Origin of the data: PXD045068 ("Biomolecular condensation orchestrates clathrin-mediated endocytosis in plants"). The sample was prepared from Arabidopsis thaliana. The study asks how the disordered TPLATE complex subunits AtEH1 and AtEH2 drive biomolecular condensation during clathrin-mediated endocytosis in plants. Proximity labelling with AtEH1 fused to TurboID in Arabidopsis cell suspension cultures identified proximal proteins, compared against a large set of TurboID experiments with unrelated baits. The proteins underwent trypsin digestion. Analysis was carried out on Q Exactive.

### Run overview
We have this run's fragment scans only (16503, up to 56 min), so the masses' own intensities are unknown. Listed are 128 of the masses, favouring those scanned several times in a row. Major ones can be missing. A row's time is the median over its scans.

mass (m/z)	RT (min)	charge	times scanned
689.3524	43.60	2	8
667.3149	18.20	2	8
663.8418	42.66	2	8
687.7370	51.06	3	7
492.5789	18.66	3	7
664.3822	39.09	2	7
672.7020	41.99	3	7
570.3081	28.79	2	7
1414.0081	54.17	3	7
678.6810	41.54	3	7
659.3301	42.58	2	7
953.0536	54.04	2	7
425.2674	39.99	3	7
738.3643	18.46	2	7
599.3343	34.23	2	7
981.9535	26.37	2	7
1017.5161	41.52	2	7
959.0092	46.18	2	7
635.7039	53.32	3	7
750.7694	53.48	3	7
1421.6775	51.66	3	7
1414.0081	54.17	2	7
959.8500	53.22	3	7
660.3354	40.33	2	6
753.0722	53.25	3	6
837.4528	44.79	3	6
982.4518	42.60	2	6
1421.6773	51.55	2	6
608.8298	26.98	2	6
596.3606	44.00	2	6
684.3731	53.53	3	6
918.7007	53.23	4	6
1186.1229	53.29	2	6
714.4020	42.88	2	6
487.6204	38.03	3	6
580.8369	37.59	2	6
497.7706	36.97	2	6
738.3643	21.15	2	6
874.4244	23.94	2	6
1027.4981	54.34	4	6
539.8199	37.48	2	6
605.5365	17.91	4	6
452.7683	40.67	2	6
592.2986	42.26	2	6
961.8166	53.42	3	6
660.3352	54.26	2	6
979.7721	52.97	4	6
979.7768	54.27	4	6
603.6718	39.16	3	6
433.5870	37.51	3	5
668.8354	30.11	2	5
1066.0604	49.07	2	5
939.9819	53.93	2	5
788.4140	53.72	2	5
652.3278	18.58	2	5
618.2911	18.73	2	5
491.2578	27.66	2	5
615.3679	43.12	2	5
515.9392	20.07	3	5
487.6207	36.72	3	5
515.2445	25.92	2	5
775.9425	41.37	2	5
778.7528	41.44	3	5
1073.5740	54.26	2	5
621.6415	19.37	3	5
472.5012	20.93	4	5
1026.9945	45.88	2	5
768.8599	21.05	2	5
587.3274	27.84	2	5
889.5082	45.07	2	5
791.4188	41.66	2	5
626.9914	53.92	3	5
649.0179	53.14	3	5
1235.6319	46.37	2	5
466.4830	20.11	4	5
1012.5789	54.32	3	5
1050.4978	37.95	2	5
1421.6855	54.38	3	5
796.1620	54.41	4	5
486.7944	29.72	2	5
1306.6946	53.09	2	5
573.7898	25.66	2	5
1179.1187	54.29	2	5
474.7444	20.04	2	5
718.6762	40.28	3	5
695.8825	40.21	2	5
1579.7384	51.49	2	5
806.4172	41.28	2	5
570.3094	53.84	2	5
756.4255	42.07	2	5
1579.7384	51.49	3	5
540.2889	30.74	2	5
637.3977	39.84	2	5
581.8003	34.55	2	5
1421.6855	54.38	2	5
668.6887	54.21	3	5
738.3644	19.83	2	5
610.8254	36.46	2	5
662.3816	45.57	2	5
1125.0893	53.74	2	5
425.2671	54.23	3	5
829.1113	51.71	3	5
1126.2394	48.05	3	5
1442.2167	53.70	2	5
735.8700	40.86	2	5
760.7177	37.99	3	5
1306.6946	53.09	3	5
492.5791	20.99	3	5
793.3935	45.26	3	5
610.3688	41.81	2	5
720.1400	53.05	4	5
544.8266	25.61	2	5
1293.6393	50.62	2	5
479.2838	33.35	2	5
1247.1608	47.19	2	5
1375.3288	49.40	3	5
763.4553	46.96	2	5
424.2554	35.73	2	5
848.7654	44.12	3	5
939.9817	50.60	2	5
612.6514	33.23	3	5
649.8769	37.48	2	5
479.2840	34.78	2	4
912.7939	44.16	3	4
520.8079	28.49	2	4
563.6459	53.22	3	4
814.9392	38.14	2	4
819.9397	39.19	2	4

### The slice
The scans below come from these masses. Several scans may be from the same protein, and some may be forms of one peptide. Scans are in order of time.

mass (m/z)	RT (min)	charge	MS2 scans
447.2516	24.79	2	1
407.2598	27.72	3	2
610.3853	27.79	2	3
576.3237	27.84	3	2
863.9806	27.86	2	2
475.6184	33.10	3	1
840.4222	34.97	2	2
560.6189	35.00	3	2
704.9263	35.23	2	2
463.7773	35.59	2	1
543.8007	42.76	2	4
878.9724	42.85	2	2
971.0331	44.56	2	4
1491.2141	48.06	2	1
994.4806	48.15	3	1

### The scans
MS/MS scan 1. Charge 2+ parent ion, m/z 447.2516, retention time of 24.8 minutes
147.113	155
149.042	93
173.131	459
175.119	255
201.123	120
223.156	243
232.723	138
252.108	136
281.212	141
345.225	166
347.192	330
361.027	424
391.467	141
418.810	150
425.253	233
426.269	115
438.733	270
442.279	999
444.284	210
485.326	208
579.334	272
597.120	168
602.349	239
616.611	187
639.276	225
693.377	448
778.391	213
Peptide call: SLNHPGIR
Confidence: confident, 99%
Lower-ranked matches: none
Protein: Transducin/WD40 repeat-like superfamily protein (TWD40-2, F4KIH8)
Marked peaks: 175.119 y1, 345.225 y3, 442.279 y4, 579.334 y5, 693.377 y6, 347.192 y6 2+, 201.123 b2, 425.253 y4-NH3, 173.131 a2, 438.733 parent-NH3 2+, 252.108 NH internal

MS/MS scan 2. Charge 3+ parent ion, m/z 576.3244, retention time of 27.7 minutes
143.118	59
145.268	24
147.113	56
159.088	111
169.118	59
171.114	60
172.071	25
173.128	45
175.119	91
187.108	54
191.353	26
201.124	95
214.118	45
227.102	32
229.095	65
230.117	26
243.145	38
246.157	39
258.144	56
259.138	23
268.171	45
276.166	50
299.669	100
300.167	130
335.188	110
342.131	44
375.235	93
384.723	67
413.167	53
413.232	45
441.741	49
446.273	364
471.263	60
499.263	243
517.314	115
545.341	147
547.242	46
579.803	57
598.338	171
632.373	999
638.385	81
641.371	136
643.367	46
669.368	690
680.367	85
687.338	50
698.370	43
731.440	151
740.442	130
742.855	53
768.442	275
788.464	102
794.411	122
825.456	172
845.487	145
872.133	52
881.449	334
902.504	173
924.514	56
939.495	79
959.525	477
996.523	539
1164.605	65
Peptide call: RVNEVAVGGGGVSVAVTR
Confidence: confident, 99%
Lower-ranked matches: none
Protein: Transducin/WD40 repeat-like superfamily protein (TWD40-2, F4KIH8)
Marked peaks: 175.119 y1, 276.166 y2, 375.235 y3, 446.273 y4, 545.341 y5, 632.373 y6, 731.440 y7, 788.464 y8, 845.487 y9, 902.504 y10, 959.525 y11, 499.263 b4, 299.669 b5 2+, 669.368 b6, 335.188 b6 2+, 768.442 b7, 384.723 b7 2+, 825.456 b8, 413.232 b8 2+, 441.741 b9 2+, 939.495 b10, 996.523 b11, 259.138 y2-NH3, 471.263 y11-H2O 2+, 1164.605 b13-H2O, 641.371 a6, 740.442 a7, 143.118 VA-CO internal, 171.114 VA internal, 172.071 GGG internal, 173.128 VT-CO internal, 187.108 VS internal, 201.124 VT internal, 214.118 VN internal, 229.095 GGGG internal, 258.144 SVA internal

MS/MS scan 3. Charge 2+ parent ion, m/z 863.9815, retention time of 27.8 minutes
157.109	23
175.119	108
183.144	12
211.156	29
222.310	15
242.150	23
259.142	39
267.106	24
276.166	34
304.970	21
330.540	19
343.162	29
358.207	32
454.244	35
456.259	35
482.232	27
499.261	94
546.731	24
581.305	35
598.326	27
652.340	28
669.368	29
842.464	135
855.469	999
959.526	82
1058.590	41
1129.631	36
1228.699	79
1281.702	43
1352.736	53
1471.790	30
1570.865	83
Same neutral mass as scan 2, at another charge and at about the same time. The peaks in common include that scan's b4, b6, y1, y2 and y11.
Peptide call: RVNEVAVGGGGVSVAVTR
Confidence: confident, 99%
Lower-ranked matches: none
Protein: Transducin/WD40 repeat-like superfamily protein (TWD40-2, F4KIH8)
Marked peaks: 175.119 y1, 276.166 y2, 959.526 y11, 1058.590 y12, 1129.631 y13, 1228.699 y14, 1471.790 y16, 1570.865 y17, 499.261 b4, 598.326 b5, 669.368 b6, 1281.702 b14, 1352.736 b15, 157.109 y1-H2O, 259.142 y2-NH3, 358.207 y3-NH3, 482.232 b4-NH3, 581.305 b5-NH3, 652.340 b6-NH3, 855.469 parent-NH3 2+, 343.162 VNE internal

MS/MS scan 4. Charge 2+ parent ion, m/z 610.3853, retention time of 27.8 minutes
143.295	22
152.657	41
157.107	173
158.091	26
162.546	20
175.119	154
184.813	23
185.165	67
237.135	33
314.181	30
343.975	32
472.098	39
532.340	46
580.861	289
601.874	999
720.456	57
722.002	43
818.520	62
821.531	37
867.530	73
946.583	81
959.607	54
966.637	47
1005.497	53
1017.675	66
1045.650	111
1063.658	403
Peptide call: RPVGPLVVAGVR
Confidence: fairly confident, 90%
Lower-ranked matches: none
Protein: Transducin/WD40 repeat-like superfamily protein (TWD40-2, F4KIH8)
Marked peaks: 175.119 y1, 867.530 y9, 1063.658 y11, 532.340 y11 2+, 818.520 b8, 946.583 b10, 1045.650 b11, 157.107 y1-H2O, 158.091 y1-NH3, 314.181 y3-NH3, 237.135 b2-NH3, 601.874 parent-NH3 2+

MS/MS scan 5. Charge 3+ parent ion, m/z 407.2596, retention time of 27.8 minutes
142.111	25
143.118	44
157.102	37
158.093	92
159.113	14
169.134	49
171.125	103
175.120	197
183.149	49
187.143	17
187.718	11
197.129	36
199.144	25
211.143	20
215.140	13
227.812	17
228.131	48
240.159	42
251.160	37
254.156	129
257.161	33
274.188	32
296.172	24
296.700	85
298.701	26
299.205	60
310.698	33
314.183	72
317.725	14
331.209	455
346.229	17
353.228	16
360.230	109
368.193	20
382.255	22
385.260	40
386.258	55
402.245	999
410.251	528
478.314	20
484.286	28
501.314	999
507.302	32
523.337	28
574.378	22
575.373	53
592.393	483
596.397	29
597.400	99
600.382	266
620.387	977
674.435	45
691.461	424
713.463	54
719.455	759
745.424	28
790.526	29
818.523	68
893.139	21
Peptide call: RPVGPLVVAGVR
Confidence: confident, 99%
Lower-ranked matches: none
Protein: Transducin/WD40 repeat-like superfamily protein (TWD40-2, F4KIH8)
Marked peaks: 175.120 y1, 274.188 y2, 331.209 y3, 402.245 y4, 501.314 y5, 251.160 y5 2+, 600.382 y6, 713.463 y7, 353.228 b3, 410.251 b4, 507.302 b5, 254.156 b5 2+, 620.387 b6, 310.698 b6 2+, 719.455 b7, 360.230 b7 2+, 818.523 b8, 158.093 y1-NH3, 257.161 y2-NH3, 314.183 y3-NH3, 484.286 y5-NH3, 382.255 a4, 592.393 a6, 691.461 a7, 790.526 a8, 169.134 PV-CO internal, 183.149 PL-CO internal, 197.129 PV internal, 199.144 VV internal, 211.143 PL internal

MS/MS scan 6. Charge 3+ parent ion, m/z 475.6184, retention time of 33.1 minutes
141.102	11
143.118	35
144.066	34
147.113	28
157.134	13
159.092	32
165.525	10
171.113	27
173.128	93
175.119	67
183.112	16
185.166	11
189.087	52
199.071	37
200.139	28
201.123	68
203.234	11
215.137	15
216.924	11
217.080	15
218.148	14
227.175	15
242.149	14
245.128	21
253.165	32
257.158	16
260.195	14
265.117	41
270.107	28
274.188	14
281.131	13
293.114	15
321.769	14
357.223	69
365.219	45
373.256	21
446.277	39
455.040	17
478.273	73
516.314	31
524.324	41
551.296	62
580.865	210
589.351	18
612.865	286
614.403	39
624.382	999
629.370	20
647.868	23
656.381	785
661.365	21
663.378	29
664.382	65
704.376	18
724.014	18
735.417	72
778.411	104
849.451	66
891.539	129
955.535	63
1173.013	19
Peptide call: ISLRPPM[Oxidation]LQVVR
Confidence: confident, 99%
Lower-ranked matches: none
Protein: Transducin/WD40 repeat-like superfamily protein (TWD40-2, F4KIH8)
Marked peaks: 175.119 y1, 274.188 y2, 373.256 y3, 614.403 y5, 955.535 y8, 478.273 y8 2+, 612.865 y10 2+, 656.381 y11 2+, 201.123 b2, 257.158 y2-NH3, 891.539 y8-CH4SO, 446.277 y8-CH4SO 2+, 580.865 y10-CH4SO 2+, 624.382 y11-CH4SO 2+, 647.868 y11-NH3 2+, 183.112 b2-H2O, 173.128 a2, 357.223 SLR internal

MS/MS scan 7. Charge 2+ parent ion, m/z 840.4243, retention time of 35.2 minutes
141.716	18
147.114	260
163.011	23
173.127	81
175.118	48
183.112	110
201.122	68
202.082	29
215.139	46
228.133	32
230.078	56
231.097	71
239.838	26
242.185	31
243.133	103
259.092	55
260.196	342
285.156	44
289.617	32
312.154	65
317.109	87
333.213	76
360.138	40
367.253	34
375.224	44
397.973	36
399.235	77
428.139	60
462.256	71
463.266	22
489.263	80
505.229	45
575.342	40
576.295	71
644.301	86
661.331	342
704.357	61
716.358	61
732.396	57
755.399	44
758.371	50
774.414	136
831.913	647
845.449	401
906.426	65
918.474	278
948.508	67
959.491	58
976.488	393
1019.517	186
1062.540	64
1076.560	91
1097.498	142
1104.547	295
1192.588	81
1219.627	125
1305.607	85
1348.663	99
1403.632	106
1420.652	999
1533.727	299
Peptide call: RLEFDLAMQSNDLK
Confidence: confident, 99%
Lower-ranked matches: none
Protein: Transducin/WD40 repeat-like superfamily protein (TWD40-2, F4KIH8)
Marked peaks: 147.114 y1, 260.196 y2, 375.224 y3, 489.263 y4, 576.295 y5, 704.357 y6, 906.426 y8, 1019.517 y9, 399.235 b3, 661.331 b5, 774.414 b6, 845.449 b7, 976.488 b8, 1104.547 b9, 1305.607 b11, 1420.652 b12, 1533.727 b13, 242.185 y2-H2O, 644.301 b5-NH3, 1403.632 b12-NH3, 758.371 b13-H2O 2+, 831.913 parent-NH3 2+, 202.082 SN internal, 215.139 LE-CO internal, 230.078 ND internal, 243.133 LE internal, 317.109 SND internal, 505.229 LEFD internal
Probable second peptide in the scan: VTEESNVDEVIESVK/2 at m/z 838.91, with 201.122 b2, 333.213 y3, 462.256 y4, 575.342 y5, 918.474 y8

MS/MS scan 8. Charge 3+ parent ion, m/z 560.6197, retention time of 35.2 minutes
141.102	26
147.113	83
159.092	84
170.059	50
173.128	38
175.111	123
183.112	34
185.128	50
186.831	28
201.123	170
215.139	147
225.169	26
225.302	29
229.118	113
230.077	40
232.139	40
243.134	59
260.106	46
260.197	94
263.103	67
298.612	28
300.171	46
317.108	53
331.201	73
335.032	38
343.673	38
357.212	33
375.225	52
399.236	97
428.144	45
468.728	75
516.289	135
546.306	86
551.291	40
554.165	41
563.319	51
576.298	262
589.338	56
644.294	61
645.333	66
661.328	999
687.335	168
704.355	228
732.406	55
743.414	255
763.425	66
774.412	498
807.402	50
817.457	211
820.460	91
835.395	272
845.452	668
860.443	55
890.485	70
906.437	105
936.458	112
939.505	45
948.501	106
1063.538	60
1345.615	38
Same neutral mass as scan 7, at another charge and at about the same time. The peaks in common include scan 7's b6, b7, y1, y2, y3, y5, y6 and y8.
Peptide call: RLEFDLAMQSNDLK
Confidence: confident, 99%
Lower-ranked matches: none
Protein: Transducin/WD40 repeat-like superfamily protein (TWD40-2, F4KIH8)
Marked peaks: 147.113 y1, 260.197 y2, 375.225 y3, 576.298 y5, 704.355 y6, 835.395 y7, 906.437 y8, 399.236 b3, 546.306 b4, 661.328 b5, 774.412 b6, 845.452 b7, 357.212 y3-H2O, 687.335 y6-NH3, 343.673 y6-H2O 2+, 644.294 b5-NH3, 817.457 a7, 185.128 LA internal, 201.123 DL-CO internal, 215.139 LE-CO internal, 229.118 DL internal, 230.077 ND internal, 243.134 LE internal, 260.106 MQ internal, 263.103 FD internal, 317.108 SND internal

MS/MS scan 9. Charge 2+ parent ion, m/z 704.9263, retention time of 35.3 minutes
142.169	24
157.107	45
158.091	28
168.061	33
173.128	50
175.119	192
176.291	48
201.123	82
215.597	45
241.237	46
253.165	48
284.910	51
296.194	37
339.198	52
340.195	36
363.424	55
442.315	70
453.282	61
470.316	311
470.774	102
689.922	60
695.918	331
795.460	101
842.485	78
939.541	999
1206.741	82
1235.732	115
Against scan 6, this peptide measures about 16.00 Da lighter. Shared peaks include scan 6's b2 and y1. Shifted by that mass: scan 6's y8 to 939.541.
Peptide call: ISLRPPMLQVVR
Confidence: fairly confident, 90%
Lower-ranked matches: none
Protein: Transducin/WD40 repeat-like superfamily protein (TWD40-2, F4KIH8)
Marked peaks: 175.119 y1, 842.485 y7, 939.541 y8, 201.123 b2, 470.316 b4, 795.460 b7, 157.107 y1-H2O, 158.091 y1-NH3, 296.194 b3-H2O, 453.282 b4-NH3, 173.128 a2, 442.315 a4, 695.918 parent-H2O 2+

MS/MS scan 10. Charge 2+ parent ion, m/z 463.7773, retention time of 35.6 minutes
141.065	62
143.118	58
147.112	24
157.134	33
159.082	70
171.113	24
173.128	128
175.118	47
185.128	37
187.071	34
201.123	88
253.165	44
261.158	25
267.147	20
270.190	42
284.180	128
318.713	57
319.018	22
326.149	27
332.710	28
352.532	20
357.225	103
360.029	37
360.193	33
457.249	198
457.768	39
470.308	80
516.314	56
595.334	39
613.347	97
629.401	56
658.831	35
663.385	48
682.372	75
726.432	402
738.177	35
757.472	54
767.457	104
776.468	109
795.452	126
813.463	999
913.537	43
Compared with scan 9, this peptide measures about 482.30 Da lighter. The peaks in common include that scan's b2, b4 and b7. Shifted by that mass: scan 9's y7 to 360.193 (y3 here), y8 to 457.249 (y4 here).
Peptide call: ISLRPPML
Confidence: confident, 99%
Lower-ranked matches: none
Protein: Transducin/WD40 repeat-like superfamily protein (TWD40-2, F4KIH8)
Marked peaks: 360.193 y3, 457.249 y4, 613.347 y5, 726.432 y6, 813.463 y7, 201.123 b2, 470.308 b4, 284.180 b5 2+, 332.710 b6 2+, 795.452 b7, 173.128 a2, 767.457 a7, 270.190 LR internal, 357.225 SLR internal

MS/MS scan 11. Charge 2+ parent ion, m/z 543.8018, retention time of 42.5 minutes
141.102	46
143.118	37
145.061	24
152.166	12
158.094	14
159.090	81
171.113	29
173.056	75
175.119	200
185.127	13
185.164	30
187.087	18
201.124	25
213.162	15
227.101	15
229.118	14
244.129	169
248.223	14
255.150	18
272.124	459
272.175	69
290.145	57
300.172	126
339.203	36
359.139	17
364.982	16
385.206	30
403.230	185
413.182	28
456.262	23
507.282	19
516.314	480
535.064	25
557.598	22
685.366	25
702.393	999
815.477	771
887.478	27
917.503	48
Peptide call: DGVLWLIDR
Confidence: confident, 99%
Lower-ranked matches: none
Protein: Transducin/WD40 repeat-like superfamily protein (TWD40-2, F4KIH8)
Marked peaks: 175.119 y1, 290.145 y2, 403.230 y3, 516.314 y4, 702.393 y5, 815.477 y6, 173.056 b2, 272.124 b3, 385.206 b4, 158.094 y1-NH3, 685.366 y5-NH3, 145.061 a2, 244.129 a3, 185.164 VL-CO internal, 201.124 ID-CO internal, 213.162 VL internal, 229.118 ID internal, 272.175 LW-CO internal, 300.172 LW internal, 456.262 GVLW internal, 159.090 imm W

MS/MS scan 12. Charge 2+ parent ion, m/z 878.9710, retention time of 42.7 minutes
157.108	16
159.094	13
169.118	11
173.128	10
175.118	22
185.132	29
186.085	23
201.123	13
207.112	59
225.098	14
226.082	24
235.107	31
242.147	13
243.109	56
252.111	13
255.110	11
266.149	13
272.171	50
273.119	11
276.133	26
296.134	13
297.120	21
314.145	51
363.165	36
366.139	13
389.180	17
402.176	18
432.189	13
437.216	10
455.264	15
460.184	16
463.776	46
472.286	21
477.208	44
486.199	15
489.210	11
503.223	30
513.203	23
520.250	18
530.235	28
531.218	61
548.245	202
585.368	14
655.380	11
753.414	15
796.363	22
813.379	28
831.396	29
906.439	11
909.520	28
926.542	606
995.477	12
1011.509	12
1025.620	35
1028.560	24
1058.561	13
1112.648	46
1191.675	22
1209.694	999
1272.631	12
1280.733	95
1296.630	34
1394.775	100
Peptide call: SFQNAPSVPPFLSLPR
Confidence: confident, 99%
Lower-ranked matches: none
Protein: Transducin/WD40 repeat-like superfamily protein (TWD40-2, F4KIH8)
Marked peaks: 175.118 y1, 272.171 y2, 472.286 y4, 585.368 y5, 926.542 y8, 463.776 y8 2+, 1025.620 y9, 1112.648 y10, 1209.694 y11, 1280.733 y12, 1394.775 y13, 235.107 b2, 363.165 b3, 477.208 b4, 548.245 b5, 831.396 b8, 157.108 y1-H2O, 455.264 y4-NH3, 909.520 y8-NH3, 1191.675 y11-H2O, 753.414 y14-NH3 2+, 460.184 b4-NH3, 530.235 b5-H2O, 531.218 b5-NH3, 813.379 b8-H2O, 207.112 a2, 520.250 a5, 173.128 LS-CO internal, 186.085 NA internal, 201.123 LS internal, 243.109 QN internal, 276.133 FQ internal, 314.145 QNA internal, 655.380 PPFLSL internal

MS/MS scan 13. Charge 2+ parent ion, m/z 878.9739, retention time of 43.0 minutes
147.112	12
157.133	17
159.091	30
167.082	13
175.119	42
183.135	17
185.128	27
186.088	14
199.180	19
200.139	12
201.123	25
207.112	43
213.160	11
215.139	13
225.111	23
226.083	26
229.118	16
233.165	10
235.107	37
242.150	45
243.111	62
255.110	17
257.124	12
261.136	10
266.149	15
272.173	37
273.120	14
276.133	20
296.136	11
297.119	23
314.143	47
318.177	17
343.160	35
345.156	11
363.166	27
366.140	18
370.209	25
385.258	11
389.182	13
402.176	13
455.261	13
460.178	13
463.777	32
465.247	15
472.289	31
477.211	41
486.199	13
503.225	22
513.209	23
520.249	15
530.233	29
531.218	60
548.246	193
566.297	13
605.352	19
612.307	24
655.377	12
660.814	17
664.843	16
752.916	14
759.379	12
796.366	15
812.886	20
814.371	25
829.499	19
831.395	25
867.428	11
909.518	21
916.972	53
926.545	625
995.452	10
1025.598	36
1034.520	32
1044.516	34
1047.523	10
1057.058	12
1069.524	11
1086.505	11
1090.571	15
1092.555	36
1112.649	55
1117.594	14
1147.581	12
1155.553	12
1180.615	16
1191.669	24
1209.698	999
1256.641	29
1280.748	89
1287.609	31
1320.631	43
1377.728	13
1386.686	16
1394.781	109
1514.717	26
Same precursor as scan 12 and at about the same time. Recurring here: that scan's y4, y8, y8 2+, y9, y10, y11, y12 and y13.
Peptide call: SFQNAPSVPPFLSLPR
Confidence: confident, 99%
Lower-ranked matches: none
Protein: Transducin/WD40 repeat-like superfamily protein (TWD40-2, F4KIH8)
Marked peaks: 175.119 y1, 272.173 y2, 385.258 y3, 472.289 y4, 829.499 y7, 926.545 y8, 463.777 y8 2+, 1025.598 y9, 1112.649 y10, 1209.698 y11, 605.352 y11 2+, 1280.748 y12, 1394.781 y13, 235.107 b2, 363.166 b3, 477.211 b4, 548.246 b5, 831.395 b8, 455.261 y4-NH3, 909.518 y8-NH3, 1191.669 y11-H2O, 1377.728 y13-NH3, 752.916 y14-H2O 2+, 345.156 b3-H2O, 460.178 b4-NH3, 530.233 b5-H2O, 531.218 b5-NH3, 814.371 b8-NH3, 1155.553 b11-NH3, 207.112 a2, 520.249 a5, 186.088 NA internal, 201.123 LS internal, 243.111 QN internal, 276.133 FQ internal, 655.377 PPFLSL internal

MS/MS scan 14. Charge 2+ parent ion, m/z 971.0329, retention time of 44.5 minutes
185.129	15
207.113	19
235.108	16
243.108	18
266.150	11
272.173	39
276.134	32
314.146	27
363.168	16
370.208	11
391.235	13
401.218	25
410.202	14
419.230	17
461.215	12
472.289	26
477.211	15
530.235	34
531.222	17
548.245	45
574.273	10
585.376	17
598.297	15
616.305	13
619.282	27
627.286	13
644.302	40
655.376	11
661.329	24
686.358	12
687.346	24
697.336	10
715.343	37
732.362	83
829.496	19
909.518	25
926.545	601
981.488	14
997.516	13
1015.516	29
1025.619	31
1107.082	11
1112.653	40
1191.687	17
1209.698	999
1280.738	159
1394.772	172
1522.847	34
Compared with scan 13, this peptide measures about 184.12 Da heavier. The peaks in common include scan 13's y4, y7, y8, y9, y10, y11, y12 and y13. Moved by the same mass: that scan's b2 to 419.230 (b4 here), b4 to 661.329 (b6 here), b5 to 732.362 (b7 here), b8 to 1015.516 (b10 here).
Peptide call: LASFQNAPSVPPFLSLPR
Confidence: confident, 99%
Lower-ranked matches: none
Protein: Transducin/WD40 repeat-like superfamily protein (TWD40-2, F4KIH8)
Marked peaks: 272.173 y2, 472.289 y4, 585.376 y5, 829.496 y7, 926.545 y8, 1025.619 y9, 1112.653 y10, 1209.698 y11, 1280.738 y12, 1394.772 y13, 1522.847 y14, 185.129 b2, 419.230 b4, 661.329 b6, 732.362 b7, 1015.516 b10, 909.518 y8-NH3, 1191.687 y11-H2O, 401.218 b4-H2O, 644.302 b6-NH3, 715.343 b7-NH3, 997.516 b10-H2O, 391.235 a4, 207.113 SF-CO internal, 235.108 SF internal, 243.108 QN internal, 276.134 FQ internal, 314.146 QNA internal, 363.168 SFQ internal, 461.215 FQNA internal, 477.211 SFQN internal

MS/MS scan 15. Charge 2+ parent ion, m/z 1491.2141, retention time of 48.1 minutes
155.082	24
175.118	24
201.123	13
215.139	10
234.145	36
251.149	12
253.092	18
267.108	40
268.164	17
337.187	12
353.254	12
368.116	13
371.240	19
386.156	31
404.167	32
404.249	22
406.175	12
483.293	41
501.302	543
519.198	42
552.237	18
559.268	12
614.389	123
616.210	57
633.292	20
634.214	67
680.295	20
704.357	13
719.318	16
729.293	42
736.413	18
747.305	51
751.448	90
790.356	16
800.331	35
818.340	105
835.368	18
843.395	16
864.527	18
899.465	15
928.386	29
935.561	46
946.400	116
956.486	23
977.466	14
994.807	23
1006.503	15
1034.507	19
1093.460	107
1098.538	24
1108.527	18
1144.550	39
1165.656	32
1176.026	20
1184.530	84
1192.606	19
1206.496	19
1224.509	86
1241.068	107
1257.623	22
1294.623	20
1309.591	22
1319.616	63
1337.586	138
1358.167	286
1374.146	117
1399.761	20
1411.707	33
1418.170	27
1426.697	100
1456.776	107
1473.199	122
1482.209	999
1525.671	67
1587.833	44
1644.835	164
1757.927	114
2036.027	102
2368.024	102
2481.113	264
Peptide call: EHHDDLAQFMLGMGYATEALHLPGISK
Confidence: confident, 99%
Lower-ranked matches: none
Protein: Transducin/WD40 repeat-like superfamily protein (TWD40-2, F4KIH8)
Marked peaks: 234.145 y2, 404.249 y4, 501.302 y5, 614.389 y6, 751.448 y7, 864.527 y8, 935.561 y9, 1165.656 y11, 1399.761 y13, 1456.776 y14, 1587.833 y15, 1644.835 y16, 1757.927 y17, 2036.027 y19, 1358.167 y25 2+, 1426.697 y26 2+, 267.108 b2, 404.167 b3, 519.198 b4, 634.214 b5, 747.305 b6, 818.340 b7, 946.400 b8, 1093.460 b9, 1224.509 b10, 1337.586 b11, 1525.671 b13, 2368.024 b21, 1184.530 b21 2+, 2481.113 b22, 1241.068 b22 2+, 1418.170 b26 2+, 483.293 y5-H2O, 386.156 b3-H2O, 616.210 b5-H2O, 729.293 b6-H2O, 800.331 b7-H2O, 928.386 b8-H2O, 1206.496 b10-H2O, 1176.026 b21-NH3 2+, 1309.591 b24-NH3 2+, 1482.209 parent-H2O 2+, 155.082 PG internal, 201.123 IS internal, 251.149 LH internal, 253.092 HD internal, 268.164 LPG internal

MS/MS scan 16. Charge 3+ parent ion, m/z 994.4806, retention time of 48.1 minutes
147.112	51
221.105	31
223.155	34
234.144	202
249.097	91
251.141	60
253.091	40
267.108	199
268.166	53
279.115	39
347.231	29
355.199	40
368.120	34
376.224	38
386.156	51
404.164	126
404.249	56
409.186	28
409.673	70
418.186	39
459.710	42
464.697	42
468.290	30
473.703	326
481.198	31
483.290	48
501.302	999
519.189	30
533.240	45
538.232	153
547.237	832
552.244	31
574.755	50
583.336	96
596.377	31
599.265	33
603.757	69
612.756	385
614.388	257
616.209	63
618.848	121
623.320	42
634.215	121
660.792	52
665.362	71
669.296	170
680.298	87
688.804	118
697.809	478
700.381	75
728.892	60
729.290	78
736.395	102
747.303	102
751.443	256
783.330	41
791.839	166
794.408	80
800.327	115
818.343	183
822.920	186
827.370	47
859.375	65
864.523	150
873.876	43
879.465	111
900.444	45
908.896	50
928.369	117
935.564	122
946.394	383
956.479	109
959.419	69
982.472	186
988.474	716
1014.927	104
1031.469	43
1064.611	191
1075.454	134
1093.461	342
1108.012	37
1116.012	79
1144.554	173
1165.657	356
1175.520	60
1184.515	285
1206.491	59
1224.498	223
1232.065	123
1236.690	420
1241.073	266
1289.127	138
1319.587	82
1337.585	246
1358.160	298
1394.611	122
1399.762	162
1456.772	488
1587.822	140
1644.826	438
The same neutral mass as scan 15, at another charge and at about the same time. The peaks in common include scan 15's y8, y9, y11, y13, y14, y15, y16 and y25 2+.
Peptide call: EHHDDLAQFMLGMGYATEALHLPGISK
Confidence: confident, 99%
Lower-ranked matches: none
Protein: Transducin/WD40 repeat-like superfamily protein (TWD40-2, F4KIH8)
Marked peaks: 147.112 y1, 234.144 y2, 347.231 y3, 404.249 y4, 501.302 y5, 614.388 y6, 751.443 y7, 376.224 y7 2+, 864.523 y8, 935.564 y9, 468.290 y9 2+, 1064.611 y10, 1165.657 y11, 583.336 y11 2+, 1236.690 y12, 618.848 y12 2+, 1399.762 y13, 700.381 y13 2+, 1456.772 y14, 728.892 y14 2+, 1587.822 y15, 794.408 y15 2+, 1644.826 y16, 822.920 y16 2+, 879.465 y17 2+, 1358.160 y25 2+, 267.108 b2, 404.164 b3, 519.189 b4, 634.215 b5, 747.303 b6, 818.343 b7, 409.673 b7 2+, 946.394 b8, 473.703 b8 2+, 1093.461 b9, 547.237 b9 2+, 1224.498 b10, 612.756 b10 2+, 1337.585 b11, 669.296 b11 2+, 1394.611 b12, 697.809 b12 2+, 791.839 b14 2+, 908.896 b16 2+, 959.419 b17 2+, 1116.012 b20 2+, 1184.515 b21 2+, 1241.073 b22 2+, 483.290 y5-H2O, 596.377 y6-H2O, 249.097 b2-H2O, 386.156 b3-H2O, 616.209 b5-H2O, 729.290 b6-H2O, 800.327 b7-H2O, 464.697 b8-H2O 2+, 1075.454 b9-H2O, 538.232 b9-H2O 2+, 1206.491 b10-H2O, 603.757 b10-H2O 2+, 1319.587 b11-H2O, 660.792 b11-NH3 2+, 688.804 b12-H2O 2+, 783.330 b14-NH3 2+, 1014.927 b18-H2O 2+, 1175.520 b21-H2O 2+, 1232.065 b22-H2O 2+, 988.474 parent-H2O 3+, 253.091 HD internal, 268.166 LPG internal, 279.115 FM internal, 355.199 PGIS internal, 368.120 HDD internal

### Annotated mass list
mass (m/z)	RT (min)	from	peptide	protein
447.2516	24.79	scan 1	SLNHPGIR	TWD40-2
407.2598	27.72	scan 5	RPVGPLVVAGVR	TWD40-2
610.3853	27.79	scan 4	RPVGPLVVAGVR	TWD40-2
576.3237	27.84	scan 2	RVNEVAVGGGGVSVAVTR	TWD40-2
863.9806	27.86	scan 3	RVNEVAVGGGGVSVAVTR	TWD40-2
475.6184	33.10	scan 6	ISLRPPM[Oxidation]LQVVR	TWD40-2
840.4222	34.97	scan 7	RLEFDLAMQSNDLK	TWD40-2
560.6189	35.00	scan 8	RLEFDLAMQSNDLK	TWD40-2
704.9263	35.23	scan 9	ISLRPPMLQVVR	TWD40-2
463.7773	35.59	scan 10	ISLRPPML	TWD40-2
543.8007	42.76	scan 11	DGVLWLIDR	TWD40-2
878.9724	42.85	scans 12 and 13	SFQNAPSVPPFLSLPR	TWD40-2
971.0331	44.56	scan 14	LASFQNAPSVPPFLSLPR	TWD40-2
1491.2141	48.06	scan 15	EHHDDLAQFMLGMGYATEALHLPGISK	TWD40-2
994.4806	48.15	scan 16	EHHDDLAQFMLGMGYATEALHLPGISK	TWD40-2

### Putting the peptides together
- Scans 1, 2, 3, 4, 5, 6, 7, 8, 9, 10, 11, 12, 13, 14, 15 and 16: 10 peptides of Transducin/WD40 repeat-like superfamily protein (TWD40-2, F4KIH8). These scans cover residues 798-827, 841-858, 865-885, 893-900 and 923-963 of its 1377 residues.